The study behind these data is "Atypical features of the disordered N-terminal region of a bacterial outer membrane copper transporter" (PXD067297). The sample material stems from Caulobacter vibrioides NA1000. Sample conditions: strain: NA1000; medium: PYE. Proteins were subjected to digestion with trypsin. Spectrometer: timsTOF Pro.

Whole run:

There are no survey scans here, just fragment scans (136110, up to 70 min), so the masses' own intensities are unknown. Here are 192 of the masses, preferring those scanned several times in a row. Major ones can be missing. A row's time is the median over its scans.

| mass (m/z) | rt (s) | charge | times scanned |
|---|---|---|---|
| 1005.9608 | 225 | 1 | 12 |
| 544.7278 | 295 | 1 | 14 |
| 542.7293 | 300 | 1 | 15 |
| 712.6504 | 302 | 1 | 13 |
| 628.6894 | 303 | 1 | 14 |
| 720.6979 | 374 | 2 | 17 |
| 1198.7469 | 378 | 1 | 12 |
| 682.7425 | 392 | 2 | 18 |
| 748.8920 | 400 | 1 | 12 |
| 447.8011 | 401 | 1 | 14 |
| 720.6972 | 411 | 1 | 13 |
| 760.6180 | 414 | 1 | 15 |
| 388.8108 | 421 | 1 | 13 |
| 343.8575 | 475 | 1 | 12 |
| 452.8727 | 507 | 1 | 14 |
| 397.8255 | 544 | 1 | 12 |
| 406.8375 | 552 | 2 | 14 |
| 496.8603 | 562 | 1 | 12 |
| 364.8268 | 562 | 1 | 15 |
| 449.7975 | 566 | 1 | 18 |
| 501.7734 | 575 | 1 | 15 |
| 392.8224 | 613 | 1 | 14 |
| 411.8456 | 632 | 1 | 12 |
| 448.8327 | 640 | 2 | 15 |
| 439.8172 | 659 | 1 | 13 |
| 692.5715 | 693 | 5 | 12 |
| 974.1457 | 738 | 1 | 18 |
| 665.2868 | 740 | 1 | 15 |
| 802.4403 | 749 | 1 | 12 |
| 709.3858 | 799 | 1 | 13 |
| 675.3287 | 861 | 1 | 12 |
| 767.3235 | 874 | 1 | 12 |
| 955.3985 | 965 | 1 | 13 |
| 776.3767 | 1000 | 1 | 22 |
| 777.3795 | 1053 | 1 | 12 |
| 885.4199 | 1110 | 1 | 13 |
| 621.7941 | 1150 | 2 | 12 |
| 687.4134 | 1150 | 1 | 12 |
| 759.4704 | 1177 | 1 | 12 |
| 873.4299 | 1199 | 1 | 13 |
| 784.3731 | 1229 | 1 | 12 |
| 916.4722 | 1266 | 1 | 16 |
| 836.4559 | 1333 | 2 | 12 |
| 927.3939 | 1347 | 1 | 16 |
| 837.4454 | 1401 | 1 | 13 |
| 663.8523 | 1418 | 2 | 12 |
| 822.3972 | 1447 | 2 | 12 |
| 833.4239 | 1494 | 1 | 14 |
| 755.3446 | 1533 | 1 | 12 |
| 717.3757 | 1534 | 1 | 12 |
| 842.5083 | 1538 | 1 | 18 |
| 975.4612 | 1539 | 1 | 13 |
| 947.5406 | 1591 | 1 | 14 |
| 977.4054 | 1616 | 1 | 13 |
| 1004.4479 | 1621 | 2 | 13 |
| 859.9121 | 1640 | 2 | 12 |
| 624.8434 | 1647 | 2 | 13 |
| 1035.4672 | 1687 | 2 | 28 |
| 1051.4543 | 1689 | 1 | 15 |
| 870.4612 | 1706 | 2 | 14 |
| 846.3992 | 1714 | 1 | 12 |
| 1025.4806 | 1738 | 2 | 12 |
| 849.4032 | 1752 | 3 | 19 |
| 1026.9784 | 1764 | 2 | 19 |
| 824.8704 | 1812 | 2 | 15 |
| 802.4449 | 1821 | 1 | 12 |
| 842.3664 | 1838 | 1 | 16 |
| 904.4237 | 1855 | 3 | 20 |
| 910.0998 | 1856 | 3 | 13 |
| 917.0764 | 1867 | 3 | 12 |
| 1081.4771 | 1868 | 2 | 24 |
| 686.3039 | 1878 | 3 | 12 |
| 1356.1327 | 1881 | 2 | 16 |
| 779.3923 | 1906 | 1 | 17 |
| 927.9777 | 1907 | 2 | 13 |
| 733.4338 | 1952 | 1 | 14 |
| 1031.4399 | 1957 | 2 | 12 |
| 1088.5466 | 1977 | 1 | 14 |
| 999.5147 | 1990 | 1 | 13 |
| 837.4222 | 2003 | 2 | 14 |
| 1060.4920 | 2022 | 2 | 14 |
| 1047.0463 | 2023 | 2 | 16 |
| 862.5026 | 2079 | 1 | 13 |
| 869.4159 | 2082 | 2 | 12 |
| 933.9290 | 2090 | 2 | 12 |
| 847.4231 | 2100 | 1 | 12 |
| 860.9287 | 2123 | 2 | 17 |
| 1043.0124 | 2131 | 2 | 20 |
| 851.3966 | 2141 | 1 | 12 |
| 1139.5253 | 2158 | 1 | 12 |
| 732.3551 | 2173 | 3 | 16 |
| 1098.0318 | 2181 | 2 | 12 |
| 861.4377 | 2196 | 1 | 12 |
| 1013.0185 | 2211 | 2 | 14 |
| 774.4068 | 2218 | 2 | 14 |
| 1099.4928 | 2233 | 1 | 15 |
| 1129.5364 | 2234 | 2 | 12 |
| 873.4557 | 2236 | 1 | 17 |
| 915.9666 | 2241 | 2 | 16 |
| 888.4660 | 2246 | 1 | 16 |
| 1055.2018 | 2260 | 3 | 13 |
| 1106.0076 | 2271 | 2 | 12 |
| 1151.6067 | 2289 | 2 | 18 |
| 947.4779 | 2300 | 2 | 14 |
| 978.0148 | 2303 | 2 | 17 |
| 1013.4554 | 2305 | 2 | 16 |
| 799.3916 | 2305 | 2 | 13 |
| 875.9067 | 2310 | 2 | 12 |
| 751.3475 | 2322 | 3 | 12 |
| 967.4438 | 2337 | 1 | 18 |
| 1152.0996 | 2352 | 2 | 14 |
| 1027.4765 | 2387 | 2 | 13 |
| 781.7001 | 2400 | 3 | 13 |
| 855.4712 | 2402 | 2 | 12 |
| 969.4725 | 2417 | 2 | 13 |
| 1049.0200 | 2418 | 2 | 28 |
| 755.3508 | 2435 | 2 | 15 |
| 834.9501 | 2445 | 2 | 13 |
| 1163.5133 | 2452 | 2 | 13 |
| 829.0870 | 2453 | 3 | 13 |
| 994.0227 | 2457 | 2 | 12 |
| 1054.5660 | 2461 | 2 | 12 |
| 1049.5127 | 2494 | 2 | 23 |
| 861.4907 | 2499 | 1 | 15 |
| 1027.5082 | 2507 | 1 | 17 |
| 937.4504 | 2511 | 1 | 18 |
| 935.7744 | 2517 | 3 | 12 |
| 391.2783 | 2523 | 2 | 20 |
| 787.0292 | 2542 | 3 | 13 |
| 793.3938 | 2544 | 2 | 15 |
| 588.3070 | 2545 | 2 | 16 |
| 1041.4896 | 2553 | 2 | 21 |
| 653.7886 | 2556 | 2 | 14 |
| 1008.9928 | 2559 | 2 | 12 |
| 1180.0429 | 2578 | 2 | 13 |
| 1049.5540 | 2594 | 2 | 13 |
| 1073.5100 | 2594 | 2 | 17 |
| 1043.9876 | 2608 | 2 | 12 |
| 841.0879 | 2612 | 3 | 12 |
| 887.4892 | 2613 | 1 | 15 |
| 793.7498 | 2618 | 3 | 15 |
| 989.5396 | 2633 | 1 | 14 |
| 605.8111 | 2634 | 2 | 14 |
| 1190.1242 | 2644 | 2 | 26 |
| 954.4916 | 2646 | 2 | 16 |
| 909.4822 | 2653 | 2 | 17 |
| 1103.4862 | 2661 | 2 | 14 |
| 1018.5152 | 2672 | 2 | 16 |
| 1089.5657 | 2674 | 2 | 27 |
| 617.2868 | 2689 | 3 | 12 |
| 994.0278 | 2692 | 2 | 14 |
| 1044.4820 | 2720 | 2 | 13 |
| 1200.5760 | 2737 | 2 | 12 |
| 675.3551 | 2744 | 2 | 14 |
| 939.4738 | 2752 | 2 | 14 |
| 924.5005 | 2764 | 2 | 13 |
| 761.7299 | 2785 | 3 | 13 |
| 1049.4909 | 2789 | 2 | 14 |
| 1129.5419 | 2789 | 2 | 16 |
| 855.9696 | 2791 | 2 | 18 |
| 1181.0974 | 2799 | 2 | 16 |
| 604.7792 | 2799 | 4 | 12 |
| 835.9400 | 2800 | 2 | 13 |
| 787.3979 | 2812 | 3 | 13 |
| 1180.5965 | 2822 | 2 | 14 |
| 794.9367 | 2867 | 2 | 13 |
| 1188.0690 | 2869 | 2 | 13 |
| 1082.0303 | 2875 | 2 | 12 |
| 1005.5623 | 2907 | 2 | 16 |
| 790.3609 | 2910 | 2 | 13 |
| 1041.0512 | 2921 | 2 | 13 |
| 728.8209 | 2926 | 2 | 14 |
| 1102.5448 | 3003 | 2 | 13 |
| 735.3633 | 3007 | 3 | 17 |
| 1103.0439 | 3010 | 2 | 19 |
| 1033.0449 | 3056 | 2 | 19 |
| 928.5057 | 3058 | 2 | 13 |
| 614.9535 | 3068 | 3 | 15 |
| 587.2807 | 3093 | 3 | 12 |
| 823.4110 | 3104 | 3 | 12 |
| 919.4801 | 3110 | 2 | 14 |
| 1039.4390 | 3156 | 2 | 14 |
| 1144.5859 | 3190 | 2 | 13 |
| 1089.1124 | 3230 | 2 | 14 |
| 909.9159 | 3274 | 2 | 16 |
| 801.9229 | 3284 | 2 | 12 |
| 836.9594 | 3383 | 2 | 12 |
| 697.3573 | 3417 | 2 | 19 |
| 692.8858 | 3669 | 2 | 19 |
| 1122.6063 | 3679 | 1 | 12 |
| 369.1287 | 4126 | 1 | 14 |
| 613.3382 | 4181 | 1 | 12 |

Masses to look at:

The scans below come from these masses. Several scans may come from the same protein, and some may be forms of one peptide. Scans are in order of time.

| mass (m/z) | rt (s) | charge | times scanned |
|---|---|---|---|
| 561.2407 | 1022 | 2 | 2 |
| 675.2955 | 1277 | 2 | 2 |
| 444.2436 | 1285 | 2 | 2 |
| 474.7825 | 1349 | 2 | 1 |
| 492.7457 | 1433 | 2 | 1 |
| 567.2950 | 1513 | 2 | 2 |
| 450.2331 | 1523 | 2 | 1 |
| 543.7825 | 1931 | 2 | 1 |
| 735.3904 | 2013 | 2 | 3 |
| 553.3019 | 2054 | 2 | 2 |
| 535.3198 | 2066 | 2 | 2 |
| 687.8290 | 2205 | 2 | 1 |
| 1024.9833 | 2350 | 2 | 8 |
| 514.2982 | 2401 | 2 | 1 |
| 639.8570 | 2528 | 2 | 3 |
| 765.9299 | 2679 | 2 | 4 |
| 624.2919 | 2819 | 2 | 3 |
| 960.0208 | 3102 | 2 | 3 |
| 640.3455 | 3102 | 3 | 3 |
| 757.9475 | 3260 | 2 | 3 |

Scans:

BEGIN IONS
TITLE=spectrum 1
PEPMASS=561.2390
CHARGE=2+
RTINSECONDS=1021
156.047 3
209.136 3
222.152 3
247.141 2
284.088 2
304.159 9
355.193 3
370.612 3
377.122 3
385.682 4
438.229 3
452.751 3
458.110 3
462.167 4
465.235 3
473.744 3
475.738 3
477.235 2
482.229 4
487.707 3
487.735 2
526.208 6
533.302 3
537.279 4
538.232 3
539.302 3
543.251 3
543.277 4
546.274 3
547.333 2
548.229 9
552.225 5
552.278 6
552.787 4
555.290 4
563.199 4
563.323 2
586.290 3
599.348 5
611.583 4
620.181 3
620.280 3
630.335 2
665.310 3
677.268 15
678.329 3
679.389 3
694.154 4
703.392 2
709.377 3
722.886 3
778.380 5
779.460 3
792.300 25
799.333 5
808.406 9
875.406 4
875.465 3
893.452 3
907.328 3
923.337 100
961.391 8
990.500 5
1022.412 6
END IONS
Assignments: 304.159 = y2, 462.167 = y7^2, 548.229 = y4, 677.268 = y5, 792.300 = y6, 923.337 = y7, 1022.412 = y8
Hits: {"VVMDEEDER": "very high"}
Protein: Transcription termination/antitermination protein NusA (nusA, A0A0H3C3M7)

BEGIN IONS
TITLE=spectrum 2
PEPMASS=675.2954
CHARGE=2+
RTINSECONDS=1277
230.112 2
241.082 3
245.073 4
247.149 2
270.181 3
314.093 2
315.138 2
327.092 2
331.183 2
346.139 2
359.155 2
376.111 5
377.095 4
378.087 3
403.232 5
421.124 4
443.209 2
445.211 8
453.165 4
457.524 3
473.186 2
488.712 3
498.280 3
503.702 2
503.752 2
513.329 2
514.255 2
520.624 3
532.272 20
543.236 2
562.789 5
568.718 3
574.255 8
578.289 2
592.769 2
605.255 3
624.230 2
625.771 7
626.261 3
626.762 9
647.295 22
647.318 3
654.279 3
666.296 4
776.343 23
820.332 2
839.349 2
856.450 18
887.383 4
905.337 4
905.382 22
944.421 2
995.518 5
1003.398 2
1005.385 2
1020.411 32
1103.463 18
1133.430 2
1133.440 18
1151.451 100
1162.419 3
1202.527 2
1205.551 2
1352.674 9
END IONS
Compared with scan 1, the neutral mass is about 228.11 Da heavier. Shifted by that mass: that scan's y2 to 532.272 (y4 here), y4 to 776.343 (y6 here), y5 to 905.382 (y7 here), y6 to 1020.411 (y8 here), y7 to 1151.451 (y9 here).
Assignments: 403.232 = y3, 445.211 = b4, 514.255 = y4-H2O, 532.272 = y4, 543.236 = b9-H2O^2, 574.255 = b5, 592.769 = b10-H2O^2, 625.771 = y10^2, 647.295 = y5, 666.296 = prec-H2O^2, 776.343 = y6, 887.383 = y7-H2O, 905.382 = y7, 1003.398 = y8-NH3, 1020.411 = y8, 1103.463 = b9, 1133.440 = y9-H2O, 1151.451 = y9, 1202.527 = b10
Hits: {"VVMDEEDERVE": "very high"}
Protein: Transcription termination/antitermination protein NusA (nusA, A0A0H3C3M7)

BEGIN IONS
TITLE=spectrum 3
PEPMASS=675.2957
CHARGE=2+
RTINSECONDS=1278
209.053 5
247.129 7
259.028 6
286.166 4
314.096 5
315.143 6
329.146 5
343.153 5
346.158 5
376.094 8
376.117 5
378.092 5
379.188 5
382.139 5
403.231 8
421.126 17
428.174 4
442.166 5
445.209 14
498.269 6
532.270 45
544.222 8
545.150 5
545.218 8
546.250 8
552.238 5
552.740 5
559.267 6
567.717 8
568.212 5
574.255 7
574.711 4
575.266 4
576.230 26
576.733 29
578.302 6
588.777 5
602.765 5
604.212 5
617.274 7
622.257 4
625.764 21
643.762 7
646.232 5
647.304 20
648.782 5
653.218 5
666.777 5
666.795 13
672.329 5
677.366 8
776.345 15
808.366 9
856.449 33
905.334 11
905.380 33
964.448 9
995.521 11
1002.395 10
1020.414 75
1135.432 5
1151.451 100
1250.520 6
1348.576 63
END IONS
The same precursor as scan 2 and at about the same time. The peaks in common include that scan's y3, y4, y5, y6, y7, y8, y9 and y10^2.
Assignments: 247.129 = y2, 376.117 = int. MDE, 403.231 = y3, 445.209 = b4, 532.270 = y4, 552.238 = b9^2, 552.740 = b9^2 iso1, 567.717 = y9-NH3^2, 574.255 = b5, 576.230 = y9^2, 576.733 = y9^2 iso1, 625.764 = y10^2, 647.304 = y5, 666.777 = prec-NH3^2, 776.345 = y6, 905.380 = y7, 1002.395 = y8-H2O, 1020.414 = y8, 1151.451 = y9, 1250.520 = y10
Hits: {"VVMDEEDERVE": "very high"}
Protein: Transcription termination/antitermination protein NusA (nusA, A0A0H3C3M7)

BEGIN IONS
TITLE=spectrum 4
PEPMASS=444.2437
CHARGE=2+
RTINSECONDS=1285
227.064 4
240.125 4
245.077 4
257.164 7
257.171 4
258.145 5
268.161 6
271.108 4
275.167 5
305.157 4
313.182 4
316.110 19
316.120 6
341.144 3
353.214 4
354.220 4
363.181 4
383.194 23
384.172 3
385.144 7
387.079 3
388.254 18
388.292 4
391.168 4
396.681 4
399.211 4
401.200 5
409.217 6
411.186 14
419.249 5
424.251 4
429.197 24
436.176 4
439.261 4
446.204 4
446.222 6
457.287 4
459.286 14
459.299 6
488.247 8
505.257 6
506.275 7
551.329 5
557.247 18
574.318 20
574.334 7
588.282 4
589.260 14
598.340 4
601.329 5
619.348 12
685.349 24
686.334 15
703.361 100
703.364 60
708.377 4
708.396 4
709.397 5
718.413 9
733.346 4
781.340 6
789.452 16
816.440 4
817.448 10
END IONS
Assignments: 258.145 = y2-NH3, 275.167 = y2, 316.110 = int. EDA, 388.254 = y3, 401.200 = a4, 411.186 = b4-H2O, 429.197 = b4, 459.286 = y4, 574.318 = y5, 685.349 = y6-H2O, 686.334 = y6-NH3, 703.361 = y6, 816.440 = y7
Hits: {"AIEDALQK": "very high"}
Protein: Transcription termination/antitermination protein NusA (nusA, A0A0H3C3M7)

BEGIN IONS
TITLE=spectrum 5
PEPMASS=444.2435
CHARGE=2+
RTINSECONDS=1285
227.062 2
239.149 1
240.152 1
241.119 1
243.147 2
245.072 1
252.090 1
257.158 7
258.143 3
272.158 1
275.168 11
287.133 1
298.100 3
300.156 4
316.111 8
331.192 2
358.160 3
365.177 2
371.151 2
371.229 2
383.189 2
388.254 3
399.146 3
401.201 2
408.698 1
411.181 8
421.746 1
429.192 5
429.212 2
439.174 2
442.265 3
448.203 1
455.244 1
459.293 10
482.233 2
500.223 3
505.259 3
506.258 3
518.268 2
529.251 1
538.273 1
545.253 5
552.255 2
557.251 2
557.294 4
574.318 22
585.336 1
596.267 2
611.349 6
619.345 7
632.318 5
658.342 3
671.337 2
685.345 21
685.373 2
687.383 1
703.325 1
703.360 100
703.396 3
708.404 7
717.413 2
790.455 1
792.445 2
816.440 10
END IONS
Same precursor as scan 4 and at about the same time. The peaks in common include scan 4's b4, y2, y3, y4, y5, y6 and y7.
Assignments: 257.158 = y2-H2O, 258.143 = y2-NH3, 275.168 = y2, 298.100 = int. EDA-H2O, 300.156 = int. DAL, 316.111 = int. EDA, 358.160 = int. IED, 371.229 = y3-NH3, 388.254 = y3, 401.201 = a4, 411.181 = b4-H2O, 429.192 = b4, 442.265 = y4-NH3, 459.293 = y4, 482.233 = b5-H2O, 557.294 = y5-NH3, 574.318 = y5, 685.345 = y6-H2O, 703.360 = y6, 816.440 = y7
Hits: {"AIEDALQK": "very high"}
Protein: Transcription termination/antitermination protein NusA (nusA, A0A0H3C3M7)

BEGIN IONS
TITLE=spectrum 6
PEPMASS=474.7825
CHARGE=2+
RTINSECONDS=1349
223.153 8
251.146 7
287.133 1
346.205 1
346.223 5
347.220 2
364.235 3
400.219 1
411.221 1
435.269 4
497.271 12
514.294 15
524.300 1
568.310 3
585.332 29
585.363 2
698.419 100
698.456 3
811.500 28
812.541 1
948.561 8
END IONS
Assignments: 223.153 = a2, 251.146 = b2, 287.133 = y2-NH3, 346.223 = b3-H2O, 364.235 = b3, 400.219 = y3-NH3, 411.221 = int. APIE, 435.269 = b4, 497.271 = y4-NH3, 514.294 = y4, 568.310 = y5-NH3, 585.332 = y5, 698.419 = y6, 811.500 = y7, 948.561 = prec
Hits: {"HIIAPIER": "very high"}
Protein: Histidinol-phosphate aminotransferase 1 (hisC1, Q9A671)

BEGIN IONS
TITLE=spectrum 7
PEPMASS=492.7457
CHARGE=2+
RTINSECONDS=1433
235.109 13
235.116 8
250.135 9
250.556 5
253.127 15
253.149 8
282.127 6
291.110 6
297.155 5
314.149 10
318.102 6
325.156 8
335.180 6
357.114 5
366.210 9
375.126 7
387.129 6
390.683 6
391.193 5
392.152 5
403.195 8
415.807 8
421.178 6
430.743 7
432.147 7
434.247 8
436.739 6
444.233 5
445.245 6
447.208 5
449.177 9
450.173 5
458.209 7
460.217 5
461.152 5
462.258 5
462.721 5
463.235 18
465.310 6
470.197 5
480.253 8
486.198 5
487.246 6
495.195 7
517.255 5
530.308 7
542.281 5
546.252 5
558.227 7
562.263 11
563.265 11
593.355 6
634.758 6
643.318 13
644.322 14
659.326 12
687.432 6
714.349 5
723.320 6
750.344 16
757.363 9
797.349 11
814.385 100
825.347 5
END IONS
Assignments: 235.116 = y2-H2O, 253.127 = y2, 325.156 = b4-NH3, 366.210 = y3, 391.193 = int. YNL, 392.152 = int. NYN, 449.177 = int. GNYN, 463.235 = y4-NH3, 480.253 = y4, 643.318 = y5, 714.349 = b7-H2O, 757.363 = y6, 797.349 = y7-NH3, 814.385 = y7
Hits: {"AVGNYNLPH": "very high"}
Protein: Histidinol-phosphate aminotransferase 1 (hisC1, Q9A671)

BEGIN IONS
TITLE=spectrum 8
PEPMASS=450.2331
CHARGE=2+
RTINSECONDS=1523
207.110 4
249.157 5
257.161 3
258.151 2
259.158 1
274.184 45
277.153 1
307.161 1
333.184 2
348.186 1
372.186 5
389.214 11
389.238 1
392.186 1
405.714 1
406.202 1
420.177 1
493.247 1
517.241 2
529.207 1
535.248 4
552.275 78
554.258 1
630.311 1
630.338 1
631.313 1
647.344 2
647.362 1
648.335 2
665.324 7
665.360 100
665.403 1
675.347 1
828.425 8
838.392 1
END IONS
Assignments: 207.110 = a2, 249.157 = int. YI-CO, 257.161 = y2-NH3, 274.184 = y2, 277.153 = int. YI, 333.184 = y5^2, 348.186 = b3, 372.186 = y3-NH3, 389.214 = y3, 405.714 = y6-H2O^2, 406.202 = y6-NH3^2, 493.247 = b4-H2O, 535.248 = y4-NH3, 552.275 = y4, 647.344 = y5-H2O, 648.335 = y5-NH3, 665.360 = y5, 828.425 = y6
Hits: {"AYIYDVR": "very high"}
Protein: Transcription termination/antitermination protein NusA (nusA, A0A0H3C3M7)

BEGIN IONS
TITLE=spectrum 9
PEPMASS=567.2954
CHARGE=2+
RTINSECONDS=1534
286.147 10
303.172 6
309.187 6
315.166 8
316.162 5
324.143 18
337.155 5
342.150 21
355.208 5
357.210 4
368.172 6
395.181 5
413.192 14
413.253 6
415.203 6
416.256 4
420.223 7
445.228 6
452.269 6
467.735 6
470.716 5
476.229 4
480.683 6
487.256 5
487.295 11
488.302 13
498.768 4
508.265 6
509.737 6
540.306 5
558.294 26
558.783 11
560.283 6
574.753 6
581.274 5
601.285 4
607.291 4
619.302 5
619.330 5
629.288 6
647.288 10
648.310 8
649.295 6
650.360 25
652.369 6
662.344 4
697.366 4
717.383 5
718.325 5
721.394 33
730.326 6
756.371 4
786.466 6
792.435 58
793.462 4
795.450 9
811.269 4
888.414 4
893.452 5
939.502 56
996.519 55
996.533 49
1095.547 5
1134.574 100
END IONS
Assignments: 286.147 = y3-NH3, 303.172 = y3, 324.143 = b3-H2O, 342.150 = b3, 395.181 = b4-H2O, 413.192 = b4, 416.256 = y4, 487.295 = y5, 498.768 = y10^2, 558.294 = prec-H2O^2, 558.783 = prec-NH3^2, 629.288 = b6-H2O, 647.288 = b6, 650.360 = y6, 718.325 = b7, 721.394 = y7, 792.435 = y8, 888.414 = b9, 939.502 = y9, 996.533 = y10
Hits: {"HGFAAYAIGAR": "very high"}
Protein: Histidinol-phosphate aminotransferase 1 (hisC1, Q9A671)

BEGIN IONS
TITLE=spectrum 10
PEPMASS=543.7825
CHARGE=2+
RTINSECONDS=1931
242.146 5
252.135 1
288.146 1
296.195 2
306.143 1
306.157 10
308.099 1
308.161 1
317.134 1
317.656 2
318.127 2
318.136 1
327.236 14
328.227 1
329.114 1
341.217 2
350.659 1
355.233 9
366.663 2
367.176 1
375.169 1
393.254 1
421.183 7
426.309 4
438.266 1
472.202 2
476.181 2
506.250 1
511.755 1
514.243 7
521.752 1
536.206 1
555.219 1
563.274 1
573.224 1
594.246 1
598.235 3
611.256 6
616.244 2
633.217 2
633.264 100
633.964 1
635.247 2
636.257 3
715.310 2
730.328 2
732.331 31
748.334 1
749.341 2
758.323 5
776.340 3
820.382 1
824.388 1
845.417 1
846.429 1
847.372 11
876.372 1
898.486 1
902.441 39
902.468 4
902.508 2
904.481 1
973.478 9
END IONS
Assignments: 242.146 = b3, 288.146 = y2-H2O, 306.157 = y2, 317.134 = y5^2, 327.236 = a4, 341.217 = int. AGLV, 355.233 = b4, 421.183 = y3, 536.206 = y4, 616.244 = y5-NH3, 633.264 = y5, 715.310 = y6-NH3, 732.331 = y6, 845.417 = y7, 902.441 = y8, 973.478 = y9
Hits: {"LAGLVPDDMR": "very high"}
Protein: Transcription termination/antitermination protein NusA (nusA, A0A0H3C3M7)

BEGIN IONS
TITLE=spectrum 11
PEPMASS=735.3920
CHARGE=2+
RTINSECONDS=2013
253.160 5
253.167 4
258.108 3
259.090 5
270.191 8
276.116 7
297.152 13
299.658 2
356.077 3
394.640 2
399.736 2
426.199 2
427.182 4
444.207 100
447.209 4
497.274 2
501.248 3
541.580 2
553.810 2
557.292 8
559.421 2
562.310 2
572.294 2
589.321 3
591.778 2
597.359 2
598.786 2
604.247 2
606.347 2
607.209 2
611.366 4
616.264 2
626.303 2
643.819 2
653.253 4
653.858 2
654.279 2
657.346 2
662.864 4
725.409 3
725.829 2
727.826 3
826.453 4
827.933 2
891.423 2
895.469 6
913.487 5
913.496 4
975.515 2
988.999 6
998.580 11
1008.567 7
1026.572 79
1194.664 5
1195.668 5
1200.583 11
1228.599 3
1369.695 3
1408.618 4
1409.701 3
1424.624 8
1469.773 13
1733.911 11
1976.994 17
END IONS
Assignments: 253.167 = b2-NH3, 258.108 = y2-H2O, 259.090 = y2-NH3, 270.191 = b2, 276.116 = y2, 297.152 = int. PAQ, 426.199 = y4-H2O, 427.182 = y4-NH3, 444.207 = y4, 553.810 = b10-NH3^2, 557.292 = y5, 562.310 = b10^2, 589.321 = b11-NH3^2, 611.366 = b5, 626.303 = y6-H2O, 725.409 = b6, 826.453 = b7, 895.469 = b8-H2O, 913.487 = b8, 998.580 = a9, 1008.567 = b9-H2O, 1026.572 = b9, 1194.664 = b11, 1195.668 = b11 iso1, 1200.583 = y11, 1469.773 = prec
Hits: {"IRPPFNTSIPAQE": "very high"}
Protein: Histidinol-phosphate aminotransferase 1 (hisC1, Q9A671)

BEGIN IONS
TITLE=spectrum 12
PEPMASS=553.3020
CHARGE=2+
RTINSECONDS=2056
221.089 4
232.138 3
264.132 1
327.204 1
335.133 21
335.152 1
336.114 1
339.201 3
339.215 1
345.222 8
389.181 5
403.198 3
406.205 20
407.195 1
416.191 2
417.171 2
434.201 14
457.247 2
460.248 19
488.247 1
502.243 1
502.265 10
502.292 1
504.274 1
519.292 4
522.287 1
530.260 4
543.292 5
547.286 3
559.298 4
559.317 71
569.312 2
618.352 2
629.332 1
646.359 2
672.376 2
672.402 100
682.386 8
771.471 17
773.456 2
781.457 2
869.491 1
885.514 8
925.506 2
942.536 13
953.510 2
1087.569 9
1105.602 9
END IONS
Assignments: 221.089 = b2, 232.138 = y2, 327.204 = int. NVI, 335.133 = b3, 345.222 = y3, 406.205 = a4, 416.191 = b4-H2O, 417.171 = b4-NH3, 434.201 = b4, 460.248 = y4, 519.292 = a5, 530.260 = b5-NH3, 547.286 = b5, 559.317 = y5, 629.332 = b6-NH3, 646.359 = b6, 672.402 = y6, 771.471 = y7, 885.514 = y8, 925.506 = y9-NH3, 942.536 = y9, 1105.602 = prec
Hits: {"YGNVIVDLGR": "very high"}
Protein: Transcription termination/antitermination protein NusA (nusA, A0A0H3C3M7)

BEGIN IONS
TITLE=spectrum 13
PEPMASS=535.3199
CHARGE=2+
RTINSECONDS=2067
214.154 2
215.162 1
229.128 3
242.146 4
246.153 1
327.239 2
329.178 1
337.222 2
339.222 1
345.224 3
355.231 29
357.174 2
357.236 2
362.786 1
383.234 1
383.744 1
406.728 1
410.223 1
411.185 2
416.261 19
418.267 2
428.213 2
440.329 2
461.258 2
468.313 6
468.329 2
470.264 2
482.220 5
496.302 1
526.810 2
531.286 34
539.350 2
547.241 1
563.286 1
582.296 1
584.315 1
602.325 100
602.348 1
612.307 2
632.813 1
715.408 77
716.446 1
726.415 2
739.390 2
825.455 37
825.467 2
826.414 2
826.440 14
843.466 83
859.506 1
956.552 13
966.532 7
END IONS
Assignments: 229.128 = y2-NH3, 246.153 = y2, 327.239 = a3, 337.222 = b3-H2O, 345.224 = y3, 355.231 = b3, 357.174 = int. ADAV, 416.261 = y4, 428.213 = int. QIAD, 468.313 = b4, 470.264 = y9-NH3^2, 526.810 = prec-NH3^2, 531.286 = y5, 539.350 = b5, 584.315 = y6-H2O, 602.325 = y6, 715.408 = y7, 825.455 = y8-H2O, 826.440 = y8-NH3, 843.466 = y8, 956.552 = y9
Hits: {"LLQIADAVAR": "very high"}
Protein: Transcription termination/antitermination protein NusA (nusA, A0A0H3C3M7)

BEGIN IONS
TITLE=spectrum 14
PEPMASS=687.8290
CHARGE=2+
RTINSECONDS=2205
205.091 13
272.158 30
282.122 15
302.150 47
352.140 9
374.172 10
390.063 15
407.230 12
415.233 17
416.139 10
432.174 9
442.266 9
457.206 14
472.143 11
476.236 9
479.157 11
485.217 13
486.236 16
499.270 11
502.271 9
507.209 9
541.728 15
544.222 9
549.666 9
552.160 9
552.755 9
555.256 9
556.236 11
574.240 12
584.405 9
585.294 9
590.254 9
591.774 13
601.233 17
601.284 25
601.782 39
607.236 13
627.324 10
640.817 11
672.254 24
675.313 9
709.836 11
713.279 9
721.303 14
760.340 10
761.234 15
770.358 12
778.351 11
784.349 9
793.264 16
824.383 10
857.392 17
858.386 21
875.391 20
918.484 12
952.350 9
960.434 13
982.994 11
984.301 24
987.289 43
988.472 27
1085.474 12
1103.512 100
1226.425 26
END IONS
Assignments: 272.158 = y3, 302.150 = b3, 415.233 = b4, 502.271 = b5, 770.358 = b8-H2O, 857.392 = b9-H2O, 875.391 = b9, 960.434 = y10, 988.472 = b10, 1085.474 = b11-H2O, 1103.512 = b11
Hits: {"MAVISNDGSIDPVG": "moderate"}
Protein: Transcription termination/antitermination protein NusA (nusA, A0A0H3C3M7), if the peptide is right

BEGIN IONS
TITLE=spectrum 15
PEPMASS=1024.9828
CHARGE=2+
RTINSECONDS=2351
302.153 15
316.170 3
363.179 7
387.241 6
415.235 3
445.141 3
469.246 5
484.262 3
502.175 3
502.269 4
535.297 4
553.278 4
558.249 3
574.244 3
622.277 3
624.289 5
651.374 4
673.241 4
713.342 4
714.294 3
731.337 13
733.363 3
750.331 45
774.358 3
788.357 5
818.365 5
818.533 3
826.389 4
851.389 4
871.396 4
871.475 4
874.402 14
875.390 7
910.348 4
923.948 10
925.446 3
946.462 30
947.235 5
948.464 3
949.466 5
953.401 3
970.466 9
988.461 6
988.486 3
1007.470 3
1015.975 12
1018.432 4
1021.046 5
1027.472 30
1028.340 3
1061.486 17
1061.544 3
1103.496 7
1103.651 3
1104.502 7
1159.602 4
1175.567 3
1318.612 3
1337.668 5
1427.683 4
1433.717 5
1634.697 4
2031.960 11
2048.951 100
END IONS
Assignments: 302.153 = b3, 363.179 = y3, 387.241 = a4, 415.235 = b4, 484.262 = b5-H2O, 502.269 = b5, 622.277 = y5, 731.337 = b7, 750.331 = y7, 774.358 = y15^2, 788.357 = b8, 874.402 = y17^2, 875.390 = b9, 923.948 = y18^2, 946.462 = y9, 970.466 = b10-H2O, 988.486 = b10, 1015.975 = prec-H2O^2, 1061.486 = y10, 1103.496 = b11, 1104.502 = b11 iso1, 1318.612 = y13, 1427.683 = b15, 1634.697 = y16, 2048.951 = prec
Hits: {"MAVISNDGSIDPVGAC[Carbamidomethyl]VGMR": "very high"}
Protein: Transcription termination/antitermination protein NusA (nusA, A0A0H3C3M7)

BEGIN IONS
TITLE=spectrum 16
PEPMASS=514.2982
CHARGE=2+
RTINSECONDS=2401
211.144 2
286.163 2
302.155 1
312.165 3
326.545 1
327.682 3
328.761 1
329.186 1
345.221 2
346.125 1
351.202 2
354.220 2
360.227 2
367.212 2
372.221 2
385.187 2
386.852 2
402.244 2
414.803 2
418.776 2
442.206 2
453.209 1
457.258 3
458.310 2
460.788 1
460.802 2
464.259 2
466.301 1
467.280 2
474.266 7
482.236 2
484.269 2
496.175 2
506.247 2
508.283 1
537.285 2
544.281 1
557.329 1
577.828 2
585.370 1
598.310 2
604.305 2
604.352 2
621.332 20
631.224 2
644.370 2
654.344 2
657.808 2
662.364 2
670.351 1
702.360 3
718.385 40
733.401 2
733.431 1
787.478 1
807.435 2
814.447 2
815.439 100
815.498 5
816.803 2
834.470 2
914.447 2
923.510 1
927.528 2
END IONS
Assignments: 211.144 = int. LP, 345.221 = y3, 474.266 = y4, 604.305 = y5-NH3, 621.332 = y5, 718.385 = y6, 815.439 = y7
Hits: {"VLPPFEIGR": "very high"}
Protein: Transcription termination/antitermination protein NusA (nusA, A0A0H3C3M7)

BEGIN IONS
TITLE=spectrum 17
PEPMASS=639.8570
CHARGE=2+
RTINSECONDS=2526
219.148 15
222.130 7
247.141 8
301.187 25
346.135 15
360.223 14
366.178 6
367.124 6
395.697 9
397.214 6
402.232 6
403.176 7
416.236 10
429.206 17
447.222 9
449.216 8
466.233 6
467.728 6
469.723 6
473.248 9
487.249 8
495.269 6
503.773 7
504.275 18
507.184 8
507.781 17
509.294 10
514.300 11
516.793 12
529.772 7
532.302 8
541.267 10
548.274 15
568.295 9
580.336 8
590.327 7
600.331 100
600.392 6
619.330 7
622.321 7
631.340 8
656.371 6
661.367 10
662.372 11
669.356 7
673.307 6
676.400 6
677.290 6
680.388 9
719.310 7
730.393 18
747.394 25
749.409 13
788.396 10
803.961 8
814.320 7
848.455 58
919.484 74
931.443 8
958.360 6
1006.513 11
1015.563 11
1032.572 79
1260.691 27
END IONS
Assignments: 219.148 = a2, 247.141 = b2, 301.187 = y3, 360.223 = b3, 402.232 = y4, 447.222 = int. TFPT, 507.781 = y10-H2O^2, 514.300 = b5-H2O, 516.793 = y10^2, 532.302 = b5, 600.331 = y6, 631.340 = prec-NH3^2, 661.367 = b6-H2O, 747.394 = y7, 848.455 = y8, 919.484 = y9, 1015.563 = y10-NH3, 1032.572 = y10
Hits: {"FVLATFPTTPGK": "very high"}
Protein: Histidinol-phosphate aminotransferase 1 (hisC1, Q9A671)

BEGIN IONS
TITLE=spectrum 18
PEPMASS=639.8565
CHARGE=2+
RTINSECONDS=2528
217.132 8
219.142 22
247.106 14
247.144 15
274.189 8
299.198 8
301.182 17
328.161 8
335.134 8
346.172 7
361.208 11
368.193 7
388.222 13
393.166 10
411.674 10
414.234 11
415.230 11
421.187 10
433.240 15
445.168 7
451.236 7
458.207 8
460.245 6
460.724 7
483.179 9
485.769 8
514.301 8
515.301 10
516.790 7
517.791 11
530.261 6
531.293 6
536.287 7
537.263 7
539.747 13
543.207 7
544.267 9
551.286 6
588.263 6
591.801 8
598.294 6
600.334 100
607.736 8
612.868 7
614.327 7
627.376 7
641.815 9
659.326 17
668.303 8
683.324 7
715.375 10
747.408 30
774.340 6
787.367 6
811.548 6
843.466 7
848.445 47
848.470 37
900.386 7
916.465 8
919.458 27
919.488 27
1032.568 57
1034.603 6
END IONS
Same precursor as scan 17 and at about the same time. Shared peaks include scan 17's b2, y3, y6, y7, y8, y9, y10 and y10^2.
Assignments: 247.144 = b2, 301.182 = y3, 451.236 = y9-H2O^2, 460.245 = y9^2, 514.301 = b5-H2O, 516.790 = y10^2, 600.334 = y6, 747.408 = y7, 848.445 = y8, 919.488 = y9, 1032.568 = y10
Hits: {"FVLATFPTTPGK": "very high"}
Protein: Histidinol-phosphate aminotransferase 1 (hisC1, Q9A671)

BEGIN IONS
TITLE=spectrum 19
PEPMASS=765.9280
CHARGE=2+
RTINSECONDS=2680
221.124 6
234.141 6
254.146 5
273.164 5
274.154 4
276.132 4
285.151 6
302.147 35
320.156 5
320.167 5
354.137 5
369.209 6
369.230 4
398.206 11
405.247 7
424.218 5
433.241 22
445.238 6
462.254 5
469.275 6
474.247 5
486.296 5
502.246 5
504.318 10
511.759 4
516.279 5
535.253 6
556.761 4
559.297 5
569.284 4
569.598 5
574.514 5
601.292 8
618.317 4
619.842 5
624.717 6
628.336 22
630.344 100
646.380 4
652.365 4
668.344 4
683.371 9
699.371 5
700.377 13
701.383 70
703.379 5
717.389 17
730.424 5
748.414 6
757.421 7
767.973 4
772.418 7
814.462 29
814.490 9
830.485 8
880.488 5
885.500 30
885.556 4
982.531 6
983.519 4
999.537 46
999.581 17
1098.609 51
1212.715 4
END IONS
Assignments: 234.141 = y2, 302.147 = b3-H2O, 320.156 = b3, 405.247 = a4, 433.241 = b4, 462.254 = y4, 628.336 = b6-H2O, 630.344 = y6, 683.371 = y7-H2O, 699.371 = b7-H2O, 700.377 = b7-NH3, 701.383 = y7, 717.389 = b7, 730.424 = y14^2, 757.421 = prec-NH3^2, 814.462 = y8, 830.485 = b8, 885.500 = y9, 982.531 = y10-NH3, 999.537 = y10, 1098.609 = y11
Hits: {"ATFIVNALAPAEVSK": "very high"}
Protein: Transcription termination/antitermination protein NusA (nusA, A0A0H3C3M7)

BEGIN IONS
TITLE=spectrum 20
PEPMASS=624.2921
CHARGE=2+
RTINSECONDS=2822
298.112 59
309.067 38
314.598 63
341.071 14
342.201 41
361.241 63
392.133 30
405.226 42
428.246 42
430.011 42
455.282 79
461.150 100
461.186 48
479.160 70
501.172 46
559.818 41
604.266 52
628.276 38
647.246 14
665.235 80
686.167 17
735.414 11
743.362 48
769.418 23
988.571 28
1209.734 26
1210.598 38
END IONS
Assignments: 342.201 = b3, 392.133 = y3, 455.282 = b4, 461.150 = y4-H2O, 479.160 = y4, 665.235 = y5, 769.418 = b6
Hits: {"IDIIQWSEDE": "very high"}
Protein: Transcription termination/antitermination protein NusA (nusA, A0A0H3C3M7)

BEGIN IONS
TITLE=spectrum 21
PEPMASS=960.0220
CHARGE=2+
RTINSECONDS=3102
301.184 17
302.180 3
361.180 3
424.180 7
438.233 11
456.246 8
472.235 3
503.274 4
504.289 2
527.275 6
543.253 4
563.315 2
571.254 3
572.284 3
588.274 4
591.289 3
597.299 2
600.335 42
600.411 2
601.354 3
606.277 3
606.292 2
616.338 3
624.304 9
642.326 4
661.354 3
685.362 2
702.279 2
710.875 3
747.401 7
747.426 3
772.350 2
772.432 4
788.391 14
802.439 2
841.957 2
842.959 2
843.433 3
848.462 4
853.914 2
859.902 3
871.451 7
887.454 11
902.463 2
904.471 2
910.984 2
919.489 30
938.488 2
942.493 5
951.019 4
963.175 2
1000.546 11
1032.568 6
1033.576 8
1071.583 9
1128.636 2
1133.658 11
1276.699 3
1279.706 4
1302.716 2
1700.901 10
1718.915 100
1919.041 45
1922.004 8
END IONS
Against scan 17, the neutral mass is about 640.33 Da heavier. Shared peaks include that scan's y3, y6, y7, y8, y9 and y10. Shifted by that mass: that scan's b2 to 887.454 (b9 here), b3 to 1000.546 (b10 here).
Assignments: 301.184 = y3, 438.233 = b5-H2O, 456.246 = b5, 503.274 = y5, 527.275 = b6, 588.274 = int. PSAANF, 600.335 = y6, 624.304 = b7-NH3, 747.401 = y7, 788.391 = b8, 802.439 = y16-H2O^2, 848.462 = y8, 887.454 = b9, 902.463 = y9-NH3, 919.489 = y9, 951.019 = prec-H2O^2, 1000.546 = b10, 1032.568 = y10, 1033.576 = y10 iso1, 1071.583 = b11, 1700.901 = y17-H2O, 1718.915 = y17
Hits: {"VTPSAANFVLATFPTTPGK": "very high"}
Protein: Histidinol-phosphate aminotransferase 1 (hisC1, Q9A671)

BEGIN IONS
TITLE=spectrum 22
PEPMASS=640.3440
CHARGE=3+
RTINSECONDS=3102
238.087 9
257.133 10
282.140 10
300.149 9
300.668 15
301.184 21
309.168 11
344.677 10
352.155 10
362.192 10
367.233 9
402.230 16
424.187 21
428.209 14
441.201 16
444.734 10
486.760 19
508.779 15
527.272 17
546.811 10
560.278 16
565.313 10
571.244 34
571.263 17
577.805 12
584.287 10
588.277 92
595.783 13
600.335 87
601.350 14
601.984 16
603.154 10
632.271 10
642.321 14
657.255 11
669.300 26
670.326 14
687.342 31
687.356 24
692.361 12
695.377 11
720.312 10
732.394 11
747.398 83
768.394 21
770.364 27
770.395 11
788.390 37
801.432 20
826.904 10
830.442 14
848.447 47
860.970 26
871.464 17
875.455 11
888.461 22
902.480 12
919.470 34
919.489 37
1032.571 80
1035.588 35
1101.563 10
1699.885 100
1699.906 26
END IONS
The same neutral mass as scan 21, at another charge and at about the same time. Shared peaks include that scan's b6, b8, y3, y6, y7, y8, y9 and y10.
Assignments: 300.668 = y6^2, 301.184 = y3, 402.230 = y4, 527.272 = b6, 588.277 = int. PSAANF, 600.335 = y6, 732.394 = y14^2, 747.398 = y7, 770.395 = b8-H2O, 788.390 = b8, 830.442 = y8-H2O, 848.447 = y8, 919.489 = y9, 1032.571 = y10
Hits: {"VTPSAANFVLATFPTTPGK": "very high"}
Protein: Histidinol-phosphate aminotransferase 1 (hisC1, Q9A671)

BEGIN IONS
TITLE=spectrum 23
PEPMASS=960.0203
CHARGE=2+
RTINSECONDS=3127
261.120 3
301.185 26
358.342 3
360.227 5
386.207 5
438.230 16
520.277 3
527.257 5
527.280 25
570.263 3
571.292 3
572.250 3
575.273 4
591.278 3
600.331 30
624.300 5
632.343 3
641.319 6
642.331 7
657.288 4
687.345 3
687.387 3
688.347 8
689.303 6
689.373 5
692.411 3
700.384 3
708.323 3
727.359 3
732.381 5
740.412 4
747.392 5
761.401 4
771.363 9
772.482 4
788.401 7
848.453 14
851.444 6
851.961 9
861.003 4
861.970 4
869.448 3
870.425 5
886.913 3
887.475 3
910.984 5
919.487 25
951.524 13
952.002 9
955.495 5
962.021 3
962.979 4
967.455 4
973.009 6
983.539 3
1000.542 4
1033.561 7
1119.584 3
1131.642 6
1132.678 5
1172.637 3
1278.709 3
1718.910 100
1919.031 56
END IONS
Same precursor as scan 21 and at about the same time. Shared peaks include that scan's b9, b10, y3, y6, y7, y8, y9 and y17.
Assignments: 301.185 = y3, 360.227 = int. FVL, 438.230 = b5-H2O, 527.280 = b6, 600.331 = y6, 624.300 = b7-NH3, 641.319 = b7, 747.392 = y7, 771.363 = b8-NH3, 788.401 = b8, 848.453 = y8, 851.444 = y17-NH3^2, 869.448 = b9-H2O, 870.425 = b9-NH3, 887.475 = b9, 919.487 = y9, 983.539 = b10-NH3, 1000.542 = b10, 1131.642 = y11, 1172.637 = b12, 1278.709 = y12, 1718.910 = y17, 1919.031 = prec
Hits: {"VTPSAANFVLATFPTTPGK": "very high"}
Protein: Histidinol-phosphate aminotransferase 1 (hisC1, Q9A671)

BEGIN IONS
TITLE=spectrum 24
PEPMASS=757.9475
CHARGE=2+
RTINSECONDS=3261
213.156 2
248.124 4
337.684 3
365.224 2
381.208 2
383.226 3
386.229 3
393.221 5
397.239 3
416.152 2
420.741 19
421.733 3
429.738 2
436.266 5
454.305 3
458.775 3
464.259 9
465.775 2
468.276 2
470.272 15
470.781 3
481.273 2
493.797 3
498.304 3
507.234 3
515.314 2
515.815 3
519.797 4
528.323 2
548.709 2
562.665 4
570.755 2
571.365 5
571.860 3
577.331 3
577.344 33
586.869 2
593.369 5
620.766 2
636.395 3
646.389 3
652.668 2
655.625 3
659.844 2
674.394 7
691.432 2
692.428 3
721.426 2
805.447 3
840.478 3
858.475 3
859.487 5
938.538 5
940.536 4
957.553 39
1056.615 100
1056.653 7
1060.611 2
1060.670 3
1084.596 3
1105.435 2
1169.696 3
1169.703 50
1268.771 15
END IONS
Assignments: 383.226 = int. PSVV, 386.229 = b8^2, 393.221 = b4, 420.741 = b9-H2O^2, 429.738 = b9^2, 436.266 = a5, 464.259 = b5, 470.272 = b10-H2O^2, 577.344 = b6, 674.394 = b7, 691.432 = b14^2, 840.478 = b9-H2O, 858.475 = b9, 938.538 = y9, 957.553 = b10, 1056.615 = b11, 1169.703 = b12, 1268.771 = b13
Hits: {"ALHAALPPSVVLVLD": "very high"}
Protein: Histidinol-phosphate aminotransferase 1 (hisC1, Q9A671)

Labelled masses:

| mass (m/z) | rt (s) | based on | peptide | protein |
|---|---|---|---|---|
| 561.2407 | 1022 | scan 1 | VVMDEEDER | nusA |
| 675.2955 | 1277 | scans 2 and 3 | VVMDEEDERVE | nusA |
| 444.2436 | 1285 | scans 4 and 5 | AIEDALQK | nusA |
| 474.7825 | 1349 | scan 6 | HIIAPIER | hisC1 |
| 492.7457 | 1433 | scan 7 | AVGNYNLPH | hisC1 |
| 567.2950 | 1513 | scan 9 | HGFAAYAIGAR | hisC1 |
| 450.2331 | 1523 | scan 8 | AYIYDVR | nusA |
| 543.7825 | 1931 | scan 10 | LAGLVPDDMR | nusA |
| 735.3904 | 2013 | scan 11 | IRPPFNTSIPAQE | hisC1 |
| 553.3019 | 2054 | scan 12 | YGNVIVDLGR | nusA |
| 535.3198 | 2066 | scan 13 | LLQIADAVAR | nusA |
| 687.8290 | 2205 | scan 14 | MAVISNDGSIDPVG (uncertain) | nusA, if the peptide is right |
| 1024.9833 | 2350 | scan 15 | MAVISNDGSIDPVGAC[Carbamidomethyl]VGMR | nusA |
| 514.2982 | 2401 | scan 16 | VLPPFEIGR | nusA |
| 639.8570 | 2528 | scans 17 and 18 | FVLATFPTTPGK | hisC1 |
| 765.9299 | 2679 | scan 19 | ATFIVNALAPAEVSK | nusA |
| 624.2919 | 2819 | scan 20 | IDIIQWSEDE | nusA |
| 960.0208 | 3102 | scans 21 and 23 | VTPSAANFVLATFPTTPGK | hisC1 |
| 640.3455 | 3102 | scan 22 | VTPSAANFVLATFPTTPGK | hisC1 |
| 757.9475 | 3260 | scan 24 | ALHAALPPSVVLVLD | hisC1 |

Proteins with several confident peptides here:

- Scans 1, 2, 3, 4, 5, 8, 10, 12, 13, 15, 16, 19 and 20: 11 peptides of Transcription termination/antitermination protein NusA (nusA, A0A0H3C3M7). These scans cover residues 12-21, 33-40, 106-114, 157-166, 190-196, 245-264, 280-315 and 468-477 of its 548 residues. Scan 14 may belong here too.
- Scans 6, 7, 9, 11, 17, 18, 21, 22, 23 and 24: 7 peptides of Histidinol-phosphate aminotransferase 1 (hisC1, Q9A671). These scans cover residues 107-117, 169-183, 233-253, 290-308 and 326-334 of its 359 residues.